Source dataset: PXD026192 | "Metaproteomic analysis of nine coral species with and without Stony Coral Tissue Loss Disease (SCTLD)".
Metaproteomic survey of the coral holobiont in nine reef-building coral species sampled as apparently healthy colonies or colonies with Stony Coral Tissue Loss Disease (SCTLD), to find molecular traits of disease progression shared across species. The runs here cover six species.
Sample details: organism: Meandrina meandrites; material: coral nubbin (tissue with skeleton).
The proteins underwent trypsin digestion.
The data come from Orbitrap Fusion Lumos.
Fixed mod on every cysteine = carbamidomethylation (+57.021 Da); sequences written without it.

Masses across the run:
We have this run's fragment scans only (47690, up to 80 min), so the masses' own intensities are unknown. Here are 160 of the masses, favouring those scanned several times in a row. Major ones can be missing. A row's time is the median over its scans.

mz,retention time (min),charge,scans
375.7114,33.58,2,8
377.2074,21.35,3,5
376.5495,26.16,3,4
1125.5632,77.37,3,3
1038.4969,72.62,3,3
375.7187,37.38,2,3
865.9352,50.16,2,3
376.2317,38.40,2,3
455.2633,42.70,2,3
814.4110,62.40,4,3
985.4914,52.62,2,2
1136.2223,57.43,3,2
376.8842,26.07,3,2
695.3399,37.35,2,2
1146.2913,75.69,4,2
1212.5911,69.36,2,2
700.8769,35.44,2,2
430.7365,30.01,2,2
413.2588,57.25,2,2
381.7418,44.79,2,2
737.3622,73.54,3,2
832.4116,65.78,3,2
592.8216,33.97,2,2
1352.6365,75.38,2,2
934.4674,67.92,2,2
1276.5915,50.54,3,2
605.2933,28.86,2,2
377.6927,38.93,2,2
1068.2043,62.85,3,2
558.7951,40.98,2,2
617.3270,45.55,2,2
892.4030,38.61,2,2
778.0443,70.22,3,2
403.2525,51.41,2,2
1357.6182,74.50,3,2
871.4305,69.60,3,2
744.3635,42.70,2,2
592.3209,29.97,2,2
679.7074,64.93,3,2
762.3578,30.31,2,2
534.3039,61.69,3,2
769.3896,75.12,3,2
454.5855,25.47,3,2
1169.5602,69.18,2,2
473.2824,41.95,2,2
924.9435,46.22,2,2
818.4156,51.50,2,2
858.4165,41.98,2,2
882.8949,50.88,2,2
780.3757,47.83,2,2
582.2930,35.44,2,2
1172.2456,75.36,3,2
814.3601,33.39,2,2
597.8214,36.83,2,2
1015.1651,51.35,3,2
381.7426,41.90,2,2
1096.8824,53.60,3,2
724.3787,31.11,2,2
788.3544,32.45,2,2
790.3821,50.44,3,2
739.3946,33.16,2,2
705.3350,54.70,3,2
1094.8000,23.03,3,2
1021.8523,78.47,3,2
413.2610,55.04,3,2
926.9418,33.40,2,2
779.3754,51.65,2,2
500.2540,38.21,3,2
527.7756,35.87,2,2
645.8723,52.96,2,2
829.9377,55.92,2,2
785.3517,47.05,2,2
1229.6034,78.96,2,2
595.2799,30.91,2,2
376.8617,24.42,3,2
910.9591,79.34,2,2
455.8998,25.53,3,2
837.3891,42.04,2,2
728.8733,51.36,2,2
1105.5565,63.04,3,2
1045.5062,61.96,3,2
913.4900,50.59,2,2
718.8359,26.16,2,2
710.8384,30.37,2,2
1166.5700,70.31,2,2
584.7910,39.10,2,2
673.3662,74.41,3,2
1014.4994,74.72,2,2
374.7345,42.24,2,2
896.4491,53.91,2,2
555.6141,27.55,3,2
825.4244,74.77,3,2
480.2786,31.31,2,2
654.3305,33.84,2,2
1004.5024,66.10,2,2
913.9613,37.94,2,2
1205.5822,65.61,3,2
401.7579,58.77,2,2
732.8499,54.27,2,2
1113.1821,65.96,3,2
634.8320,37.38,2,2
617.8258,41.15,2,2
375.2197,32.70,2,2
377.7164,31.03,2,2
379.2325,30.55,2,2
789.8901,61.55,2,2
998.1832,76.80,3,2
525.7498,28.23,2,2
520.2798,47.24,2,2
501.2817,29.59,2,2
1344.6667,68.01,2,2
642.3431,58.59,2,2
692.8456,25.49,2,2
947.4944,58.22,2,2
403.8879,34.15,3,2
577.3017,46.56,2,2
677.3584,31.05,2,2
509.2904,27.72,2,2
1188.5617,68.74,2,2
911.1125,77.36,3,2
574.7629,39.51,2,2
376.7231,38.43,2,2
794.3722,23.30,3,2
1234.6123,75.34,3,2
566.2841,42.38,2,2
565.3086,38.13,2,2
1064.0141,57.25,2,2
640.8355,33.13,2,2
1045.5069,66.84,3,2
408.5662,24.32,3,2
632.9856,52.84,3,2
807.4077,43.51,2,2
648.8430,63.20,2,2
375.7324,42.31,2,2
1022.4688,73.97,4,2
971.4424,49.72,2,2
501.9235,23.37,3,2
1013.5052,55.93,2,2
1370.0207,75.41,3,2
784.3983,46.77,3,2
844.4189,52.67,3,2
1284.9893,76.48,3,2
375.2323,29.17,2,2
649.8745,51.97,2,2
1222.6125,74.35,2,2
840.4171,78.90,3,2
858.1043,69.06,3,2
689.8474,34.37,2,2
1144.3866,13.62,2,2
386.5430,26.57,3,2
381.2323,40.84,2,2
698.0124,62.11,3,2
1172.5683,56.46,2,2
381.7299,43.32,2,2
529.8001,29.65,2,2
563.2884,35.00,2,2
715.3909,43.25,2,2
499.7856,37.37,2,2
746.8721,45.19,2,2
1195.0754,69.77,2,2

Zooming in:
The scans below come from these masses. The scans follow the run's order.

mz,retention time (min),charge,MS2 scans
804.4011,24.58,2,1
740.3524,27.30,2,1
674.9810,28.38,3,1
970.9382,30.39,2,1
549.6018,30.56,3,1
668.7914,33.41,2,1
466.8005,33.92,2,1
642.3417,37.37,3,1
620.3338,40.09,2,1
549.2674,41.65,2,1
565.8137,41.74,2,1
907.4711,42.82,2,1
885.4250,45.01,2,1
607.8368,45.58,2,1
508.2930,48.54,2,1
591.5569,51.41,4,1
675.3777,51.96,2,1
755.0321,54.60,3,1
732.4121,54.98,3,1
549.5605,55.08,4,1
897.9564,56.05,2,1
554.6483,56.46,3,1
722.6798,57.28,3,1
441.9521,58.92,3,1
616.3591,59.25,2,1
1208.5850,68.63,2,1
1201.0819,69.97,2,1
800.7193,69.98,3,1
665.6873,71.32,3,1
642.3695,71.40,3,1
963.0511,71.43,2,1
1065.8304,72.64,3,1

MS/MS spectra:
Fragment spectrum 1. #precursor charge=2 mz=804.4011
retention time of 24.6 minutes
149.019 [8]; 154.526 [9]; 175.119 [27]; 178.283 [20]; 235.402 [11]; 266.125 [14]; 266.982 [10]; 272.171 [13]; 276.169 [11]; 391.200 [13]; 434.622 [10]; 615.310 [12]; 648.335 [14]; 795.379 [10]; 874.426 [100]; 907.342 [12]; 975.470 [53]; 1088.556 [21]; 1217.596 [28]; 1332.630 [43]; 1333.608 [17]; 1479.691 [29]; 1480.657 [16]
Fragment annotation:
ion	m/z
y1	175.119
y5	648.335
y7	874.426
y8	975.470
y9	1088.556
y10	1217.596
y11	1332.630
y12	1479.691
b2	276.169
b3	391.200
b5-H2O	615.310
Candidate: KFDELTPEESKER (99%)

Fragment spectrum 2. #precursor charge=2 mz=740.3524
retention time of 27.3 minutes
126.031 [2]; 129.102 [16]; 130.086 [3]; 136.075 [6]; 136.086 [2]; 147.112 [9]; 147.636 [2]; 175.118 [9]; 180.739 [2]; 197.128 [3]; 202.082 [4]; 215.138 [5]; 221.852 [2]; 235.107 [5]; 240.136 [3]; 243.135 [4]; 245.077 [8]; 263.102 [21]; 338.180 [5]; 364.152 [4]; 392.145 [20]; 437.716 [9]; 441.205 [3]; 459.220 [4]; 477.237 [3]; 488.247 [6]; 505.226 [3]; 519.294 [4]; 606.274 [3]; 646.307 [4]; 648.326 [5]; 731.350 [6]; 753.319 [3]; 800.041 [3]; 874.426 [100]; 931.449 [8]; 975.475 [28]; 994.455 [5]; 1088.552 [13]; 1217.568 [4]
Compared with scan 1, the neutral mass is about 128.10 Da lighter. Recurring here: that scan's y1, y5, y7, y8 and y9. Moved by the same mass: scan 1's b3 to 263.102 (b2 here).
Fragment annotation:
ion	m/z
y1	175.118
y4	519.294
y5	648.326
y7	874.426
y7++	437.716
y8	975.475
y8++	488.247
y9	1088.552
b2	263.102
b3	392.145
b4	505.226
b5	606.274
a2	235.107
a3	364.152
a4	477.237
precursor-H2O++	731.350
int(LT-H2O)	197.128
int(LT)	215.138
int(EL)	243.135
int(DE)	245.077
Candidate: FDELTPEESKER (99%)

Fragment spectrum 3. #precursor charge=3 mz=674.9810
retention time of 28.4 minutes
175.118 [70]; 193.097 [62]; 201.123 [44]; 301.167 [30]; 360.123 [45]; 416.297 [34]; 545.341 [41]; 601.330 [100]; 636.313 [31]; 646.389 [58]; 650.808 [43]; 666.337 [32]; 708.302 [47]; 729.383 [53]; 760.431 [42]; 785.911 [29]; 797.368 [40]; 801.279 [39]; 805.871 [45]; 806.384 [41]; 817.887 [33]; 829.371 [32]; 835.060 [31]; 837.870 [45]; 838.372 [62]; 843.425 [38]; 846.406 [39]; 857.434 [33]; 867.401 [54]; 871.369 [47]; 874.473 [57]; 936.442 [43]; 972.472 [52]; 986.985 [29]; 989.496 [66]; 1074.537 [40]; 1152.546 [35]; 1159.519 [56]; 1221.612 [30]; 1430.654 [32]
Fragment annotation:
ion	m/z
y3	416.297
y4	545.341
y5	646.389
y6	760.431
y7	874.473
y8	989.496
y11	1430.654
y13++	837.870
b6	708.302
b7	871.369
y8-NH3	972.472
y13-CH4SO++	805.871
y13-NH3++	829.371
a2	193.097
int(PM(+15.99)D)	360.123
int(PM(+15.99)DYYD)	801.279
y13++ isotope	838.372
Candidate: GYKPM(+15.99)DYYDNNTELRK (99%)

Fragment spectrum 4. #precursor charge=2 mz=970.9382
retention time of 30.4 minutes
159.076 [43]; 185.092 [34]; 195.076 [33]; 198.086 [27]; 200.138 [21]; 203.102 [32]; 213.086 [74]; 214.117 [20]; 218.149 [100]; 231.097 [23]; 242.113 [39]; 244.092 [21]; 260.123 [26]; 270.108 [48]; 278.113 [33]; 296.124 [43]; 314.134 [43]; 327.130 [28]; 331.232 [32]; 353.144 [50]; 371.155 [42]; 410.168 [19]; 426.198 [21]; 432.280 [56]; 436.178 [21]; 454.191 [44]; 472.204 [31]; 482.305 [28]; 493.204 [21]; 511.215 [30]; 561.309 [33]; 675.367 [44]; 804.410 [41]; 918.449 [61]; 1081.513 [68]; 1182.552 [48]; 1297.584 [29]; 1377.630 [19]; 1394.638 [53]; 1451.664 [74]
Fragment annotation:
ion	m/z
y2	218.149
y3	331.232
y4	432.280
y6	675.367
y7	804.410
y8	918.449
y9	1081.513
y10	1182.552
y11	1297.584
y12	1394.638
y13	1451.664
b2	231.097
y2-H2O	200.138
b2-H2O	213.086
b3-H2O	314.134
b4-H2O	371.155
b5-H2O	472.204
a2	203.102
int(TG)	159.076
int(TTG-H2O)	242.113
int(NE)	244.092
int(TTG)	260.123
int(GPN(+0.98))	270.108
int(YN)	278.113
Candidate: ETTGTGPN(+0.98)TYNENETIAK (99%)

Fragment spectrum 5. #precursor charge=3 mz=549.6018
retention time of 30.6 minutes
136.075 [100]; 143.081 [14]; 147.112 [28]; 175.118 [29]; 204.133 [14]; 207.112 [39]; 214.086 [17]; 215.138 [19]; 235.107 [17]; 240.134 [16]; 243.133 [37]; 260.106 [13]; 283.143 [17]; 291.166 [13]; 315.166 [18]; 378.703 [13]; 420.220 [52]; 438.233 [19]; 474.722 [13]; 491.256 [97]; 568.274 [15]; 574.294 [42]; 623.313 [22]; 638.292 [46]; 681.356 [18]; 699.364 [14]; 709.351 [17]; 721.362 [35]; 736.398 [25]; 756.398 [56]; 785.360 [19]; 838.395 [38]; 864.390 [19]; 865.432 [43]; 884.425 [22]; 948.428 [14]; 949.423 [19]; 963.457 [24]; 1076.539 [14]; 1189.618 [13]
Fragment annotation: -
Candidate: no reliable match

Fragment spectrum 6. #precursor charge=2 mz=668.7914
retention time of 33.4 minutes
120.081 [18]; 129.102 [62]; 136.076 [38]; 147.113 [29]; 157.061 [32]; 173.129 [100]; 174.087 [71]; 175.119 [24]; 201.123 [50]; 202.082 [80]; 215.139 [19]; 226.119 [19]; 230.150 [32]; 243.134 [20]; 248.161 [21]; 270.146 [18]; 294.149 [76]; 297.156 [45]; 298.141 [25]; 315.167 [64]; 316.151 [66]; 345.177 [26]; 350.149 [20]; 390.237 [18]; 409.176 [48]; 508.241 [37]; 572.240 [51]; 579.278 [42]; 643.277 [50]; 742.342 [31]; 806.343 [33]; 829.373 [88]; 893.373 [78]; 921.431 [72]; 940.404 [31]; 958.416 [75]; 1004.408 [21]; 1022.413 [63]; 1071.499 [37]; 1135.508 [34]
Fragment annotation:
ion	m/z
y1	147.113
y2	294.149
y3	409.176
y4	572.240
y5	643.277
y6	806.343
y7	893.373
y8	1022.413
y9	1135.508
b2	202.082
b3	315.167
y1-H2O	129.102
y2-CH4SO	230.150
y3-CH4SO	345.177
y4-CH4SO	508.241
y5-CH4SO	579.278
y6-CH4SO	742.342
y7-CH4SO	829.373
y8-CH4SO	958.416
y8-H2O	1004.408
y9-CH4SO	1071.499
b3-H2O	297.156
b3-NH3	298.141
a2	174.087
int(SL-CO)	173.129
int(SL)	201.123
int(LE-CO)	215.139
int(LE)	243.134
imm Y	136.076
Candidate: NSLESYAYN(+0.98)M(+15.99)K (99%)

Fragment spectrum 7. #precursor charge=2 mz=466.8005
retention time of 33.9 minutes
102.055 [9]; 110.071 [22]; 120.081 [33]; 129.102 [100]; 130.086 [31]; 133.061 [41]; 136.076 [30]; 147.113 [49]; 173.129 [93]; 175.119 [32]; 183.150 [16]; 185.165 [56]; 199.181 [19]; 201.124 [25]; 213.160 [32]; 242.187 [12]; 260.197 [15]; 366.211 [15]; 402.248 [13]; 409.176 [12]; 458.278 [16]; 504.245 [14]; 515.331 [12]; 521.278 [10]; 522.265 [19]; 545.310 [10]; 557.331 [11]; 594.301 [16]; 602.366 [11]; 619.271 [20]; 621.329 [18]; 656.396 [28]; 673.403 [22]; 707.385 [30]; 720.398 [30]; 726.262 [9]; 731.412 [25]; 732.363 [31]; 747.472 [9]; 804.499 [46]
Fragment annotation:
ion	m/z
y1	147.113
y2	260.197
y7	747.472
y8	804.499
b6	602.366
b7	673.403
y1-H2O	129.102
y1-NH3	130.086
y2-H2O	242.187
imm F	120.081
Candidate: KGGVLFALK (99%)

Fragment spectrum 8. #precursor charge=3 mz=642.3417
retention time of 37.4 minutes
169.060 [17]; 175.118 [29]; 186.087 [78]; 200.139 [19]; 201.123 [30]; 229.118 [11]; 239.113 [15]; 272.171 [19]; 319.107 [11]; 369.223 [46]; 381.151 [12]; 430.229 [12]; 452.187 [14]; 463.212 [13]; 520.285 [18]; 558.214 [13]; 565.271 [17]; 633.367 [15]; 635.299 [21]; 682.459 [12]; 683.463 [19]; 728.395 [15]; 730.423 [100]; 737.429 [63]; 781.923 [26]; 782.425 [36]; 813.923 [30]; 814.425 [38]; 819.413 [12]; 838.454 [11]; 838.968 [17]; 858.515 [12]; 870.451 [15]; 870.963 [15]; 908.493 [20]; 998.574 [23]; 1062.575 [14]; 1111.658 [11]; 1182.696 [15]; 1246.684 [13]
Fragment annotation:
ion	m/z
y1	175.118
y2	272.171
y4	520.285
y5	633.367
y6	730.423
y7	858.515
y9	1062.575
y11	1246.684
y15++	813.923
b2	186.087
y9-CH4SO	998.574
y10-CH4SO	1111.658
y11-CH4SO	1182.696
y15-CH4SO++	781.923
b2-NH3	169.060
int(GDAH)	381.151
y15-CH4SO++ isotope	782.425
y15++ isotope	814.425
Candidate: ANIGDAHALGM(+15.99)KPLTFPR (99%)

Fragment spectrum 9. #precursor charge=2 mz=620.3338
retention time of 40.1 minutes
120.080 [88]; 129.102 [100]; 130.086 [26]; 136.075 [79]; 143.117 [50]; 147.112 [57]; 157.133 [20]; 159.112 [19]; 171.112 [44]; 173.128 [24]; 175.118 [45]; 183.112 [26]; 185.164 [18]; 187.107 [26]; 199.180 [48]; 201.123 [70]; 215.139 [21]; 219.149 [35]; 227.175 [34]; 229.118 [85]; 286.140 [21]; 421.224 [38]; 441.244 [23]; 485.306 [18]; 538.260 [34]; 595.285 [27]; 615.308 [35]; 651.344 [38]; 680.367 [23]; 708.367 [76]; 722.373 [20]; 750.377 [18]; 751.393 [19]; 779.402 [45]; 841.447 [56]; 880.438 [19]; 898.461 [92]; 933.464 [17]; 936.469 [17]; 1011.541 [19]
Fragment annotation: -
Candidate: no peptide assigned

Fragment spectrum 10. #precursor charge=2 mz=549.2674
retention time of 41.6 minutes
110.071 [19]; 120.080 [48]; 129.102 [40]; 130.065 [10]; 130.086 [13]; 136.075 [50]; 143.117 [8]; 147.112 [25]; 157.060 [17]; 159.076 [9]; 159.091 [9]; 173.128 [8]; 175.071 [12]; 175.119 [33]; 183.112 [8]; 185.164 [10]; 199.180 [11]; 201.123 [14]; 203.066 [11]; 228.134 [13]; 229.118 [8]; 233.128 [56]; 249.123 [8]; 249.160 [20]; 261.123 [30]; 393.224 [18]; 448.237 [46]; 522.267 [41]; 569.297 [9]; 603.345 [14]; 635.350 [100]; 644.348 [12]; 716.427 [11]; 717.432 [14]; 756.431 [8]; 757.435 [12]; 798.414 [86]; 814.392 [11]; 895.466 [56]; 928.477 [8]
Fragment annotation:
ion	m/z
y1	175.119
y3	393.224
y4	522.267
y5	635.350
y6	798.414
y7	895.466
y7++	448.237
b2	203.066
a2	175.071
int(PY-CO)	233.128
int(PY)	261.123
imm F	120.080
imm Y	136.075
Candidate: SDPYLEFAR (99%)

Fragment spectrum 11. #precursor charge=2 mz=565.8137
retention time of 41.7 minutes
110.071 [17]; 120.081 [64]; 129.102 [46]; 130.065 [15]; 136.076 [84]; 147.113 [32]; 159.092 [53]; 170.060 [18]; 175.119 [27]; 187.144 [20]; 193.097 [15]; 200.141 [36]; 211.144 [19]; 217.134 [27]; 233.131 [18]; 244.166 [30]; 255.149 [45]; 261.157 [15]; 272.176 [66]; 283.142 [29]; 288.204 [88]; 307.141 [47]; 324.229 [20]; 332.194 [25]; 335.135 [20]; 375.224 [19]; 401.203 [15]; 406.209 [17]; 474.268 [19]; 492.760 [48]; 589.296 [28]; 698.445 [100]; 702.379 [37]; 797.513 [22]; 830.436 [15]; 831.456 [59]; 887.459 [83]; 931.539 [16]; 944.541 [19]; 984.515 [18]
Fragment annotation:
ion	m/z
y1	147.113
y2	261.157
y3	332.194
y8	831.456
y9	944.541
b9	984.515
y1-H2O	129.102
a2	272.176
int(LSEA)	401.203
imm W	159.092
Candidate: WLSEALVANK (99%)

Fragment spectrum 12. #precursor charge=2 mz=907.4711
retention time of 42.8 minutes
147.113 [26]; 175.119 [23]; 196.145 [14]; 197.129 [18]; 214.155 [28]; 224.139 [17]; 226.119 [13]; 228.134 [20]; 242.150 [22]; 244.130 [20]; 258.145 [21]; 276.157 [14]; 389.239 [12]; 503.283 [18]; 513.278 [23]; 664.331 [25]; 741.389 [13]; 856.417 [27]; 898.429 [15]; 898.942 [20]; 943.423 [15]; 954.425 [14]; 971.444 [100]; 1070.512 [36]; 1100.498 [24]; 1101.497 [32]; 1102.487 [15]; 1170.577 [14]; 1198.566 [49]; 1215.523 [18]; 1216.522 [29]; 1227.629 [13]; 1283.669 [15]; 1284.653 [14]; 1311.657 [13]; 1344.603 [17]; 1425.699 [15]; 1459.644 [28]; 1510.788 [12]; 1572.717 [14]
Fragment annotation:
ion	m/z
y1	147.113
y2	276.157
y3	389.239
y4	503.283
b4	513.278
b6	741.389
b7	856.417
b8	971.444
b9	1070.512
b10	1198.566
b11	1311.657
b12	1425.699
y2-H2O	258.145
b8-NH3	954.425
a10	1170.577
a11	1283.669
int(LQ-CO)	214.155
int(VQ)	228.134
int(LQ)	242.150
Candidate: RLQDEVDDVQLNLEK (99%)

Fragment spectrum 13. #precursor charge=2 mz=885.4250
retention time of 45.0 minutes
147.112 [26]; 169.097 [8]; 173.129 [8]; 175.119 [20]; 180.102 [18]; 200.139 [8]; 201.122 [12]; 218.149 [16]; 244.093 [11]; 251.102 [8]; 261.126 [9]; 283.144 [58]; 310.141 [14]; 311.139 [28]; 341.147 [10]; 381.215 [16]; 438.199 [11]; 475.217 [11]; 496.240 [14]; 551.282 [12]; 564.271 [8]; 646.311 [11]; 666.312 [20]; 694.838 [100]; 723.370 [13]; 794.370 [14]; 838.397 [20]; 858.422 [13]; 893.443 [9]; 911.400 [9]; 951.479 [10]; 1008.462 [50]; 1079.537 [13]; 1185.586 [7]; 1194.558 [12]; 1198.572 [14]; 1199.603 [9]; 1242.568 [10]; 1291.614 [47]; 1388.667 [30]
Fragment annotation:
ion	m/z
y1	147.112
y2	218.149
y3	381.215
y4	496.240
y6	723.370
y7	838.397
y8	951.479
y9	1079.537
y10	1194.558
y11	1291.614
y11++	646.311
y12	1388.667
y12++	694.838
b2	311.139
y2-H2O	200.139
y2-NH3	201.122
a2	283.144
int(AP)	169.097
int(DQ)	244.093
int(PPD)	310.141
int(PDQ)	341.147
int(PPDQ)	438.199
int(PPDQI)	551.282
int(PPDQID)	666.312
Candidate: FYAPPDQIDQVDYAK (99%)

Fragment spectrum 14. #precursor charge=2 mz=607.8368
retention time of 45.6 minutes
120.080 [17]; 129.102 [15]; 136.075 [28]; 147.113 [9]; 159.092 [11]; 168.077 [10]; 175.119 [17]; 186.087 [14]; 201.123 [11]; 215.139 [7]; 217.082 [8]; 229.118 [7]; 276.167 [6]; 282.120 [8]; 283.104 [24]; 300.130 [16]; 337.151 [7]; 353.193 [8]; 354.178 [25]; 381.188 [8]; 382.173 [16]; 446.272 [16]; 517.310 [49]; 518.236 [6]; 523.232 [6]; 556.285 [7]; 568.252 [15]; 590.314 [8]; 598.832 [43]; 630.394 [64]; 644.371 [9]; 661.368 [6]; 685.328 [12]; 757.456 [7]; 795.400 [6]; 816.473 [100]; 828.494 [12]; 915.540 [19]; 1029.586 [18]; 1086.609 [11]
Fragment annotation:
ion	m/z
y1	175.119
y2	276.167
y4	446.272
y5	517.310
y6	630.394
y7	816.473
y8	915.540
y9	1029.586
y10	1086.609
b2	186.087
b3	300.130
b2-H2O	168.077
b3-H2O	282.120
b3-NH3	283.104
b4-H2O	381.188
b4-NH3	382.173
b5-NH3	568.252
precursor-H2O++	598.832
int(VT)	201.123
imm W	159.092
Candidate: QGNVWLAAVTR (99%)

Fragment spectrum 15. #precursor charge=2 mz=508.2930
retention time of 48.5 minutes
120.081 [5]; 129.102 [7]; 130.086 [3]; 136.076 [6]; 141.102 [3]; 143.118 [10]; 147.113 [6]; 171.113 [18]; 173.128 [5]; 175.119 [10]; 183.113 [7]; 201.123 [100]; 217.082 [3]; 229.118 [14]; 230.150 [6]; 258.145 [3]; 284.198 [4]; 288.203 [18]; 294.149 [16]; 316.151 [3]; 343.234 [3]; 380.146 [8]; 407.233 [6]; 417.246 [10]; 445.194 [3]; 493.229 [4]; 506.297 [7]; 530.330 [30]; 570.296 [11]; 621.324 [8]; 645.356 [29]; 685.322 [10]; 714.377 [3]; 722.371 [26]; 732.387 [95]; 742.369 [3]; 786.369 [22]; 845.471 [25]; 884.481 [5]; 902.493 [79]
Fragment annotation:
ion	m/z
y1	175.119
y2	288.203
y3	417.246
y4	530.330
y5	645.356
y6	732.387
y7	845.471
y8	902.493
b2	171.113
b3	284.198
y6-H2O	714.377
y8-H2O	884.481
a2	143.118
int(LS-CO)	173.128
int(LS-H2O)	183.113
int(LS)	201.123
int(N(+0.98)I)	229.118
int(GLS)	258.145
int(LSN(+0.98))	316.151
int(SN(+0.98)IE)	445.194
Candidate: LGLSN(+0.98)IELR (99%)

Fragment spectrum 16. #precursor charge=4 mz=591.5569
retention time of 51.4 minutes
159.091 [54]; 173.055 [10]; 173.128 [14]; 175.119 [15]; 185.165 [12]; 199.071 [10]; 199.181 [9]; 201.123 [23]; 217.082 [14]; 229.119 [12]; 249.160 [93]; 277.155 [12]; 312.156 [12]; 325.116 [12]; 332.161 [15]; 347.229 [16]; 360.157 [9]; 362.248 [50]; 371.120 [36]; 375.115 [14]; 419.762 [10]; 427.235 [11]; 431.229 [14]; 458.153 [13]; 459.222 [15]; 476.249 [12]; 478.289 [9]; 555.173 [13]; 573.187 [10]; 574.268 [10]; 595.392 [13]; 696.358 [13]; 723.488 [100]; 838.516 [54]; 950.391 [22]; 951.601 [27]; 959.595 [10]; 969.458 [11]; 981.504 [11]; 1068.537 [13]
Fragment annotation:
ion	m/z
y6	723.488
y6++	362.248
y7	838.516
y7++	419.762
y8	951.601
y17+++	696.358
b2	277.155
a2	249.160
int(DG)	173.055
int(ID-CO)	201.123
int(ID)	229.119
imm W	159.091
Candidate: YIDEKDGQYNWLDPLRPIK (60%) or something unlisted (40%)

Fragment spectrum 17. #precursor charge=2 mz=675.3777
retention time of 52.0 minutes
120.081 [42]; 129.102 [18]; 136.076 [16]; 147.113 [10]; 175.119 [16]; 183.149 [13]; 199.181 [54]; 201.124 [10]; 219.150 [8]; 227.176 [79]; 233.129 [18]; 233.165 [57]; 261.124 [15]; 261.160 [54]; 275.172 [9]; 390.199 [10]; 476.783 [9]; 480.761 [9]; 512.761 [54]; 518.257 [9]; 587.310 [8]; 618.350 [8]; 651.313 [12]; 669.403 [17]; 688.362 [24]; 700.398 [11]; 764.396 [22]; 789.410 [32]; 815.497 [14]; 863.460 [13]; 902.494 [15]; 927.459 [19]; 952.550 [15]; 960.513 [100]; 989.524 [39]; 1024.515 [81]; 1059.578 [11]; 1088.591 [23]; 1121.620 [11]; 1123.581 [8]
Fragment annotation:
ion	m/z
y1	175.119
y5	651.313
y6	764.396
y7	927.459
y8	1024.515
y8++	512.761
y9	1123.581
b2	227.176
y6-CH4SO	700.398
y7-CH4SO	863.460
y8-CH4SO	960.513
y8-CH4SO++	480.761
y9-CH4SO	1059.578
a2	199.181
imm Y	136.076
Candidate: LLVPYIM(+15.99)ESIR (95%)
Likely co-fragmented peptide: LFVSLTGLQDAGK, charge 2, m/z 674.88; its peaks: y1 147.113, b2 261.160, y3 275.172, y4 390.199, y5 518.257, y7 688.362, y8 789.410, y9 902.494, y10 989.524, y11 1088.591

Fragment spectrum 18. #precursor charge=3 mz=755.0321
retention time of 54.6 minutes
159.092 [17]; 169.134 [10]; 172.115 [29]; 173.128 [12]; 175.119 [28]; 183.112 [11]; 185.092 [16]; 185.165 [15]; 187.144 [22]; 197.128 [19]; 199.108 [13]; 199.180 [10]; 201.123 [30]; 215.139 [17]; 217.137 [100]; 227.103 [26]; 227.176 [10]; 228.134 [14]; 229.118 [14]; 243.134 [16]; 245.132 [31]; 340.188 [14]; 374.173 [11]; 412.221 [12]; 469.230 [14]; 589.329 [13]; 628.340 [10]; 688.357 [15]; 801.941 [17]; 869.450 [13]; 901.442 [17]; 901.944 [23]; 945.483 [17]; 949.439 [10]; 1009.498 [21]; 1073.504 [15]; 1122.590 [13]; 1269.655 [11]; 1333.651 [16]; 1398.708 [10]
Fragment annotation:
ion	m/z
y6	589.329
y10	1073.504
y12	1333.651
y16++	901.442
b2	245.132
b3	374.173
y2-NH3	201.123
y10-CH4SO	1009.498
y11-CH4SO	1122.590
y12-CH4SO	1269.655
y13-CH4SO	1398.708
a2	217.137
int(PEL)	340.188
int(PELE)	469.230
y16++ isotope	901.944
Candidate: MLESPELEFIM(+15.99)EAHNGLSAK via the M+1 peak (85%) or something unlisted (15%)

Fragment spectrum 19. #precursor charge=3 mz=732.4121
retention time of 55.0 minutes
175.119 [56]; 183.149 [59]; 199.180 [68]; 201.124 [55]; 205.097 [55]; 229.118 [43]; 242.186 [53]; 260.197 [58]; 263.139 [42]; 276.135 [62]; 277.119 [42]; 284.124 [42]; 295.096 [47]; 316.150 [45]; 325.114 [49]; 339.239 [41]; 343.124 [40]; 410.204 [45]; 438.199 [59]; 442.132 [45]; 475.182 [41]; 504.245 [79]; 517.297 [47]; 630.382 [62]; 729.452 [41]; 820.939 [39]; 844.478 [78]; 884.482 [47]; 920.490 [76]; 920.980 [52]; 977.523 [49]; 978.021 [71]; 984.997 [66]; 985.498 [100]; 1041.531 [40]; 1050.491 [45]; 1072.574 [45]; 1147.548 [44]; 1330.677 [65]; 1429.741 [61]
Fragment annotation: -
Candidate: no confident match

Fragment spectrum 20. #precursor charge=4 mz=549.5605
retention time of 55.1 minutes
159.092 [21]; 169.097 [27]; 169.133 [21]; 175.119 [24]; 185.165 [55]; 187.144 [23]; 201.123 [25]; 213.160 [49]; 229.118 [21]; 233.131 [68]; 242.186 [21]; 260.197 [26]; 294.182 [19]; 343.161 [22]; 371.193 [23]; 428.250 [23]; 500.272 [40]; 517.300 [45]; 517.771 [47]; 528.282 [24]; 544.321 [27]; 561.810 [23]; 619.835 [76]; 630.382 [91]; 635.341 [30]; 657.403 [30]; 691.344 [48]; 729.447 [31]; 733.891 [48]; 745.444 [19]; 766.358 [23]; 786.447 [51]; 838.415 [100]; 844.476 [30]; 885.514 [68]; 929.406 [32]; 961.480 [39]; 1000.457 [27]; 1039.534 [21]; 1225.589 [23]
Fragment annotation: -
Candidate: unassigned

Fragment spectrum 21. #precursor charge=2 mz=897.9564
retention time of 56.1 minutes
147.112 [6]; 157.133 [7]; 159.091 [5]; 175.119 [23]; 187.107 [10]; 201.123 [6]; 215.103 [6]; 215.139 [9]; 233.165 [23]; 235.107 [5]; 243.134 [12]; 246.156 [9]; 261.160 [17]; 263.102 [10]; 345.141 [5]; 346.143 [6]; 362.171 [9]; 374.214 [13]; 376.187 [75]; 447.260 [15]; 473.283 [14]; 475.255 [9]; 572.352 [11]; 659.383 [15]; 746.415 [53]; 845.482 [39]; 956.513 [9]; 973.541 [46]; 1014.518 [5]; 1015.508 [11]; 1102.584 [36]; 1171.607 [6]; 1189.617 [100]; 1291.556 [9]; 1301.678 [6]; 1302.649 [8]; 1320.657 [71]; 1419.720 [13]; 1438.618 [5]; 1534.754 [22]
Fragment annotation:
ion	m/z
y1	175.119
y2	246.156
y3	374.214
y4	473.283
y5	572.352
y6	659.383
y7	746.415
y8	845.482
y9	973.541
y10	1102.584
y11	1189.617
y12	1320.657
y13	1419.720
y14	1534.754
b2	261.160
b3	376.187
b4	475.255
y9-NH3	956.513
y11-H2O	1171.607
y12-H2O	1302.649
a2	233.165
a4	447.260
int(VS)	187.107
int(DV)	215.103
int(FD-CO)	235.107
int(FD)	263.102
int(SEQ)	345.141
int(DVM)	346.143
int(FDV)	362.171
Candidate: LFDVMSEQVSSVVQAR (99%)

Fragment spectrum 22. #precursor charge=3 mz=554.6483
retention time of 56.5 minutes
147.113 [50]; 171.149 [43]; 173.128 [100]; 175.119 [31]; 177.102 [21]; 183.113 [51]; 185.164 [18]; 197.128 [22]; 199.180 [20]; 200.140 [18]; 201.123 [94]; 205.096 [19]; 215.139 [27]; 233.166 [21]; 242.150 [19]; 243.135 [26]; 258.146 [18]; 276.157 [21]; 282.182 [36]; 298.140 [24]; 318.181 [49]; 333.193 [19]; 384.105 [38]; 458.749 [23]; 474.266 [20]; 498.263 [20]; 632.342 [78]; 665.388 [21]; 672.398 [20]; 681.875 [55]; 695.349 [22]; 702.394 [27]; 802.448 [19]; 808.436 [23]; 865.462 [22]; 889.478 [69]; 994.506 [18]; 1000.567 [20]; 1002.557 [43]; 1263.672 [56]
Fragment annotation:
ion	m/z
y1	147.113
y2	276.157
y5	665.388
y5++	333.193
y6	802.448
y7	889.478
y8	1002.557
y11	1263.672
y11++	632.342
y12++	681.875
b2	201.123
y2-H2O	258.146
b2-H2O	183.113
b3-H2O	282.182
a2	173.128
int(GF-CO)	177.102
int(GF)	205.096
int(LE-CO)	215.139
int(LE)	243.135
int(GFI)	318.181
Candidate: VTVVGGFISHYLLEK (99%)

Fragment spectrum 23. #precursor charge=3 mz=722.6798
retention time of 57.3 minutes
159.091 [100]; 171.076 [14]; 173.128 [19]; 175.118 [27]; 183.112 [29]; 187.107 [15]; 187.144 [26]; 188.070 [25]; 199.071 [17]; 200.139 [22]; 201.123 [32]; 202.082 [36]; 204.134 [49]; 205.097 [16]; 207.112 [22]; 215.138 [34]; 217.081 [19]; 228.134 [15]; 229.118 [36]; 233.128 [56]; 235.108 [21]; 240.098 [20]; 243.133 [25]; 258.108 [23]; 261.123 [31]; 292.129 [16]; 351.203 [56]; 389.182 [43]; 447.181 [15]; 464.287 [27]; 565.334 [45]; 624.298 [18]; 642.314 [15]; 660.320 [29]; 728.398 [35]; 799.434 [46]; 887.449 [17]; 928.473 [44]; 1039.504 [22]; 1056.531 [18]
Fragment annotation:
ion	m/z
y2	204.134
y3	351.203
y4	464.287
y5	565.334
y6	728.398
y7	799.434
y8	928.473
y9	1056.531
b2	229.118
b7	660.320
y2-NH3	187.107
y9-NH3	1039.504
b7-H2O	642.314
a2	201.123
Candidate: LDSSTGVYASEQEAYTLFGK (99%)

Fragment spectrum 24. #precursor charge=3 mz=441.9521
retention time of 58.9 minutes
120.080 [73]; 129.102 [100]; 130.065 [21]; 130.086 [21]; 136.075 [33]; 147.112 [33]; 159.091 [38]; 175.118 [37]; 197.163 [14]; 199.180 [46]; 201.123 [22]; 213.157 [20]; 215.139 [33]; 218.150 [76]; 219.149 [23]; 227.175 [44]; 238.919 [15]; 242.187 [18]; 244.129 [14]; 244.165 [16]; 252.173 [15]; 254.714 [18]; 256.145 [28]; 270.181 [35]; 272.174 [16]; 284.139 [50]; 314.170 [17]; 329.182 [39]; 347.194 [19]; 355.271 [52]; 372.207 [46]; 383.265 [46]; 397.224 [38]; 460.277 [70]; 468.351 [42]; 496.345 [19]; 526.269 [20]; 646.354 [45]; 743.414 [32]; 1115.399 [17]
Fragment annotation:
ion	m/z
y1	147.112
y2	218.150
y3	347.194
y4	460.277
y5	646.354
y6	743.414
y6++	372.207
b2	242.187
b3	355.271
b4	468.351
y1-H2O	129.102
y1-NH3	130.086
y2-NH3	201.123
y3-H2O	329.182
int(LL-CO)	199.180
int(LL)	227.175
int(PW-CO)	256.145
int(PW)	284.139
int(LEA)	314.170
int(LPW)	397.224
int(PWLE)	526.269
imm W	159.091
Candidate: LKLLLPWLEAK (99%)

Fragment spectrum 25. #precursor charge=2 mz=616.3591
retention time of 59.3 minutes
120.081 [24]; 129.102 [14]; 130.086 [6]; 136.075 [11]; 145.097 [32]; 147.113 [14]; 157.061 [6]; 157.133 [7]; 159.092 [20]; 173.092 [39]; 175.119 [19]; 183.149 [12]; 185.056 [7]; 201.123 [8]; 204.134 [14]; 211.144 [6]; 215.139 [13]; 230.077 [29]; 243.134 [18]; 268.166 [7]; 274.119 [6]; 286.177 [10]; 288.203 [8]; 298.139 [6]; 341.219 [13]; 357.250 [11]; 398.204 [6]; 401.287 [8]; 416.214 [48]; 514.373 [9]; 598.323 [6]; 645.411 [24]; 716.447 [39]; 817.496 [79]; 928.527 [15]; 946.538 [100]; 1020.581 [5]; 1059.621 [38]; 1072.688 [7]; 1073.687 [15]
Fragment annotation:
ion	m/z
y1	175.119
y2	288.203
y3	401.287
y4	514.373
y5	645.411
y6	716.447
y7	817.496
y8	946.538
y9	1059.621
b2	173.092
b3	286.177
y8-H2O	928.527
b3-H2O	268.166
a2	145.097
int(IE-CO)	215.139
int(IE)	243.134
Candidate: TAIETAMLLLR (99%)

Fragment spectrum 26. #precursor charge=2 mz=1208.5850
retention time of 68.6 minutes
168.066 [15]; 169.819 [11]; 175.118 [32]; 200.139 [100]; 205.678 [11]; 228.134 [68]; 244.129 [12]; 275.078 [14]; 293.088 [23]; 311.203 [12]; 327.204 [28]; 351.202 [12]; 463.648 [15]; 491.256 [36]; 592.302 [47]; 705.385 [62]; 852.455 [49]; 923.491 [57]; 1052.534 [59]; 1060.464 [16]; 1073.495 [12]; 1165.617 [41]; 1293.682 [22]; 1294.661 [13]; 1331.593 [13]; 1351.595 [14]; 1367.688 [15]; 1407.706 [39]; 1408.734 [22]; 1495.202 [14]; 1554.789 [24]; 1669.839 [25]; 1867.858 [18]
Fragment annotation:
ion	m/z
y1	175.118
y4	491.256
y5	592.302
y6	705.385
y7	852.455
y8	923.491
y9	1052.534
y10	1165.617
y11	1293.682
y13	1554.789
b2	228.134
b3	327.204
a2	200.139
Candidate: NIVSADM(+15.99)DFNQLEAFLTSQTR (90%)

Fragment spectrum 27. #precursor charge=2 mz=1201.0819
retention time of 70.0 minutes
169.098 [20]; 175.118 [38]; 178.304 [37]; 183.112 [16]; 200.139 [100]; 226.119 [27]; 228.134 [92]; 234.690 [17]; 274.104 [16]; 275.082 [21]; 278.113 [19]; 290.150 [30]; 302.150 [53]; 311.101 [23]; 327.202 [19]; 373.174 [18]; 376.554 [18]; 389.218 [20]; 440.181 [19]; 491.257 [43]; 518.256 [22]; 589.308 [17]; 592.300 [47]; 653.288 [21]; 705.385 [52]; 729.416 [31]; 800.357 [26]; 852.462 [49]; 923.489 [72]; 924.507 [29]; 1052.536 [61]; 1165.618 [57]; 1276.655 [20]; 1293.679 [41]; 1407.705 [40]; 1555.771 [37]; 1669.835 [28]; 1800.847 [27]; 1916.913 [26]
Fragment annotation:
ion	m/z
y1	175.118
y4	491.257
y5	592.300
y6	705.385
y7	852.462
y8	923.489
y9	1052.536
y10	1165.618
y11	1293.679
y12	1407.705
y14	1669.835
y15	1800.847
b2	228.134
b3	327.202
y11-NH3	1276.655
a2	200.139
int(SAD)	274.104
int(VSAD)	373.174
Candidate: NIVSADMDFNQLEAFLTSQTR via the M+1 peak (98%)

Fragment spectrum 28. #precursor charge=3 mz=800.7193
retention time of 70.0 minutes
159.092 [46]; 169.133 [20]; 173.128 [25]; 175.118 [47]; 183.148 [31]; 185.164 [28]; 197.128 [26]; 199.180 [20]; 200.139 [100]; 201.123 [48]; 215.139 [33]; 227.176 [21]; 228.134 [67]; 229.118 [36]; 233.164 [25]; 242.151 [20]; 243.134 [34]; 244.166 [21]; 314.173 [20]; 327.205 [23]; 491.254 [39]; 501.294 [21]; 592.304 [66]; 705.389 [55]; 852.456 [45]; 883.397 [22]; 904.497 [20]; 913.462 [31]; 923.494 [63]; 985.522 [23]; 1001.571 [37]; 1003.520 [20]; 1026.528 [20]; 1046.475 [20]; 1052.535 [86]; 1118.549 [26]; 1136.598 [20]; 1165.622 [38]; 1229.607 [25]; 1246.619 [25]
Relative to scan 26, the neutral mass is about 16.02 Da lighter. The peaks in common include scan 26's y1, y4, y5, y6, y7, y8, y9 and y10.
Fragment annotation:
ion	m/z
y1	175.118
y4	491.254
y5	592.304
y6	705.389
y7	852.456
y8	923.494
y9	1052.535
y10	1165.622
b2	228.134
b3	327.205
a2	200.139
int(LT-H2O)	197.128
int(LT)	215.139
int(QL)	242.151
int(LE)	243.134
int(LEA)	314.173
Candidate: NIVSADMDFNQLEAFLTSQTR (99%)

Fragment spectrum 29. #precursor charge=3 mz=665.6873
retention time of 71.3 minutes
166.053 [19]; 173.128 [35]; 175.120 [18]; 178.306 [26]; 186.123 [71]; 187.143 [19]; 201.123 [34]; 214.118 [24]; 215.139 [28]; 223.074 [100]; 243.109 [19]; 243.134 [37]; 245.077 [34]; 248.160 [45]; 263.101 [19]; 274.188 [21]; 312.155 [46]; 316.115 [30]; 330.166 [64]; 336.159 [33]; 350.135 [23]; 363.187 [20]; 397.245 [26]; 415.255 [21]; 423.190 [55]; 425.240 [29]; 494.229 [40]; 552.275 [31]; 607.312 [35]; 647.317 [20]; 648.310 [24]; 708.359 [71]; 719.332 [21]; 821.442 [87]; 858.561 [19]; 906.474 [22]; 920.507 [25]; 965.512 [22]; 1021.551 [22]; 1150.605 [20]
Fragment annotation:
ion	m/z
y2	248.160
y3	363.187
y4	494.229
y5	607.312
y6	708.359
y7	821.442
y8	920.507
y9	1021.551
y10	1150.605
b2	214.118
b6-NH3	552.275
a2	186.123
int(GNA)	243.109
int(ETV-H2O)	312.155
int(ETV)	330.166
int(TVLT)	415.255
Candidate: NVGNAILYETVLTIMDTK (99%)

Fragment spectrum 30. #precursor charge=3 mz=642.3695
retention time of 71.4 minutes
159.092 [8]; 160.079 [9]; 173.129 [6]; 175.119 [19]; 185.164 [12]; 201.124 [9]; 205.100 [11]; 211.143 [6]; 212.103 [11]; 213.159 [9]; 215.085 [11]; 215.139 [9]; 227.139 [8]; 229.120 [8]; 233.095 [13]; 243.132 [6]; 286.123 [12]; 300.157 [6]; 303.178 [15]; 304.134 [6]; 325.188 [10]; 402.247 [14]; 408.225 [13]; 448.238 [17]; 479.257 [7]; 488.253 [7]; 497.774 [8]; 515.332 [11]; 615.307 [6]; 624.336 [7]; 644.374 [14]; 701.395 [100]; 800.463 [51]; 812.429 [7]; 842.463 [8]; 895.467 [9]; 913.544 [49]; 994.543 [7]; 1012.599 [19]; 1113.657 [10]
Fragment annotation:
ion	m/z
y1	175.119
y3	303.178
y4	402.247
y5	515.332
y6	644.374
y7	701.395
y8	800.463
y9	913.544
y10	1012.599
y11	1113.657
b2	233.095
b3	304.134
b5	488.253
b8	812.429
b2-H2O	215.085
b3-H2O	286.123
b9-H2O	895.467
b10-H2O	994.543
a2	205.100
int(TV-CO)	173.129
int(VL-CO)	185.164
int(TV)	201.124
int(PN)	212.103
int(VL)	213.159
int(LT)	215.139
int(EL)	243.132
int(GEL)	300.157
int(PNL)	325.188
Candidate: MTAIAPNLTVLVGELVGAR (99%)

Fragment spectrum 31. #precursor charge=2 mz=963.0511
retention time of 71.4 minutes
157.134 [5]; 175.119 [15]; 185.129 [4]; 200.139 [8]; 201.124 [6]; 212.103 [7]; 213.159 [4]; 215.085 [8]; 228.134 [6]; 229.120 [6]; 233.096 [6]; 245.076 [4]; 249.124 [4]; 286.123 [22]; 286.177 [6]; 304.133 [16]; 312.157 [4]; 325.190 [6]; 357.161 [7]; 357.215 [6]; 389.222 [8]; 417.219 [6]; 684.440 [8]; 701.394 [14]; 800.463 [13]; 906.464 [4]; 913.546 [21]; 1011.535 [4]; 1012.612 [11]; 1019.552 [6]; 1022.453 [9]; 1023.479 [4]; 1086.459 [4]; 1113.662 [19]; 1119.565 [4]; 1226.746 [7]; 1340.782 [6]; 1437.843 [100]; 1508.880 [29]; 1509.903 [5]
The same neutral mass as scan 30, at another charge and at about the same time. The peaks in common include that scan's b2, b3, y1, y7, y8, y9, y10 and y11.
Fragment annotation:
ion	m/z
y1	175.119
y7	701.394
y8	800.463
y9	913.546
y10	1012.612
y11	1113.662
y12	1226.746
y13	1340.782
y14	1437.843
y15	1508.880
b2	233.096
b3	304.133
b4	417.219
b2-H2O	215.085
b3-H2O	286.123
a4	389.222
int(AI-CO)	157.134
int(AI)	185.129
int(NL-CO)	200.139
int(TV)	201.124
int(PN)	212.103
int(VL)	213.159
int(NL)	228.134
int(TAI)	286.177
int(PNL)	325.190
int(TAIA)	357.215
Candidate: MTAIAPNLTVLVGELVGAR (99%)

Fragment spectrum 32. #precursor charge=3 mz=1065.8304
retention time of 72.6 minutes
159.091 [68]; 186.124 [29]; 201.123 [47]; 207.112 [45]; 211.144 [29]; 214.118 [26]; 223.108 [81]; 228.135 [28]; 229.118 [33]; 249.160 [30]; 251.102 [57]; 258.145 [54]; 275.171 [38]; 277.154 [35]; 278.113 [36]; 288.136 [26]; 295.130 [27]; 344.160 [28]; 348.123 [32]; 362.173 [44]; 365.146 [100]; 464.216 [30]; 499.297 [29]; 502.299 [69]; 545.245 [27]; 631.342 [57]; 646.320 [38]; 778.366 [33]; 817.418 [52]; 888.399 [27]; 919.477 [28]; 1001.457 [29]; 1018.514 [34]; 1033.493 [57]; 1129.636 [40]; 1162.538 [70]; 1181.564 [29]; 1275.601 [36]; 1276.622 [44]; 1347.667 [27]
Fragment annotation:
ion	m/z
y2	275.171
y4	502.299
y5	631.342
y6	817.418
y8	1033.493
y9	1162.538
b2	251.102
b3	365.146
b4	464.216
b7	778.366
y2-NH3	258.145
b3-NH3	348.123
b6-H2O	646.320
a2	223.108
int(NV-CO)	186.124
int(SI)	201.123
int(NV)	214.118
int(IN)	228.135
int(YN)	278.113
int(TW)	288.136
int(PYT-H2O)	344.160
int(PYT)	362.173
imm W	159.091
Candidate: SYNVSINPYTWFTM(+15.99)EALEDTWENLQK (90%)

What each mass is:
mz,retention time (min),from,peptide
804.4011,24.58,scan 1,KFDELTPEESKER
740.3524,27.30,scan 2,FDELTPEESKER
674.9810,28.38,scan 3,GYKPM(+15.99)DYYDNNTELRK
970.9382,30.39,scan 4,ETTGTGPN(+0.98)TYNENETIAK
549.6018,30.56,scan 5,not assigned
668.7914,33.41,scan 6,NSLESYAYN(+0.98)M(+15.99)K
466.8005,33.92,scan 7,KGGVLFALK
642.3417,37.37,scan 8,ANIGDAHALGM(+15.99)KPLTFPR
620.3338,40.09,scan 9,not assigned
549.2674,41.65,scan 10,SDPYLEFAR
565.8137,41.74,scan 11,WLSEALVANK
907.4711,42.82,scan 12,RLQDEVDDVQLNLEK
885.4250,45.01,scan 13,FYAPPDQIDQVDYAK
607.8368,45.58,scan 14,QGNVWLAAVTR
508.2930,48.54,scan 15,LGLSN(+0.98)IELR
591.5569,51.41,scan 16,YIDEKDGQYNWLDPLRPIK (uncertain)
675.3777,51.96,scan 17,LLVPYIM(+15.99)ESIR
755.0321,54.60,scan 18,MLESPELEFIM(+15.99)EAHNGLSAK via the M+1 peak
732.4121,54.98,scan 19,not assigned
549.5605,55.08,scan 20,not assigned
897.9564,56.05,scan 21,LFDVMSEQVSSVVQAR
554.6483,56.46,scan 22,VTVVGGFISHYLLEK
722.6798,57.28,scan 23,LDSSTGVYASEQEAYTLFGK
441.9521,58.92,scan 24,LKLLLPWLEAK
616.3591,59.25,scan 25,TAIETAMLLLR
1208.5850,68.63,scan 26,NIVSADM(+15.99)DFNQLEAFLTSQTR
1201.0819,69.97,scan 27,NIVSADMDFNQLEAFLTSQTR via the M+1 peak
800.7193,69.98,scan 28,NIVSADMDFNQLEAFLTSQTR
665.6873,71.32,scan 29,NVGNAILYETVLTIMDTK
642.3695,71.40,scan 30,MTAIAPNLTVLVGELVGAR
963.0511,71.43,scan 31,MTAIAPNLTVLVGELVGAR
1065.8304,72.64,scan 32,SYNVSINPYTWFTM(+15.99)EALEDTWENLQK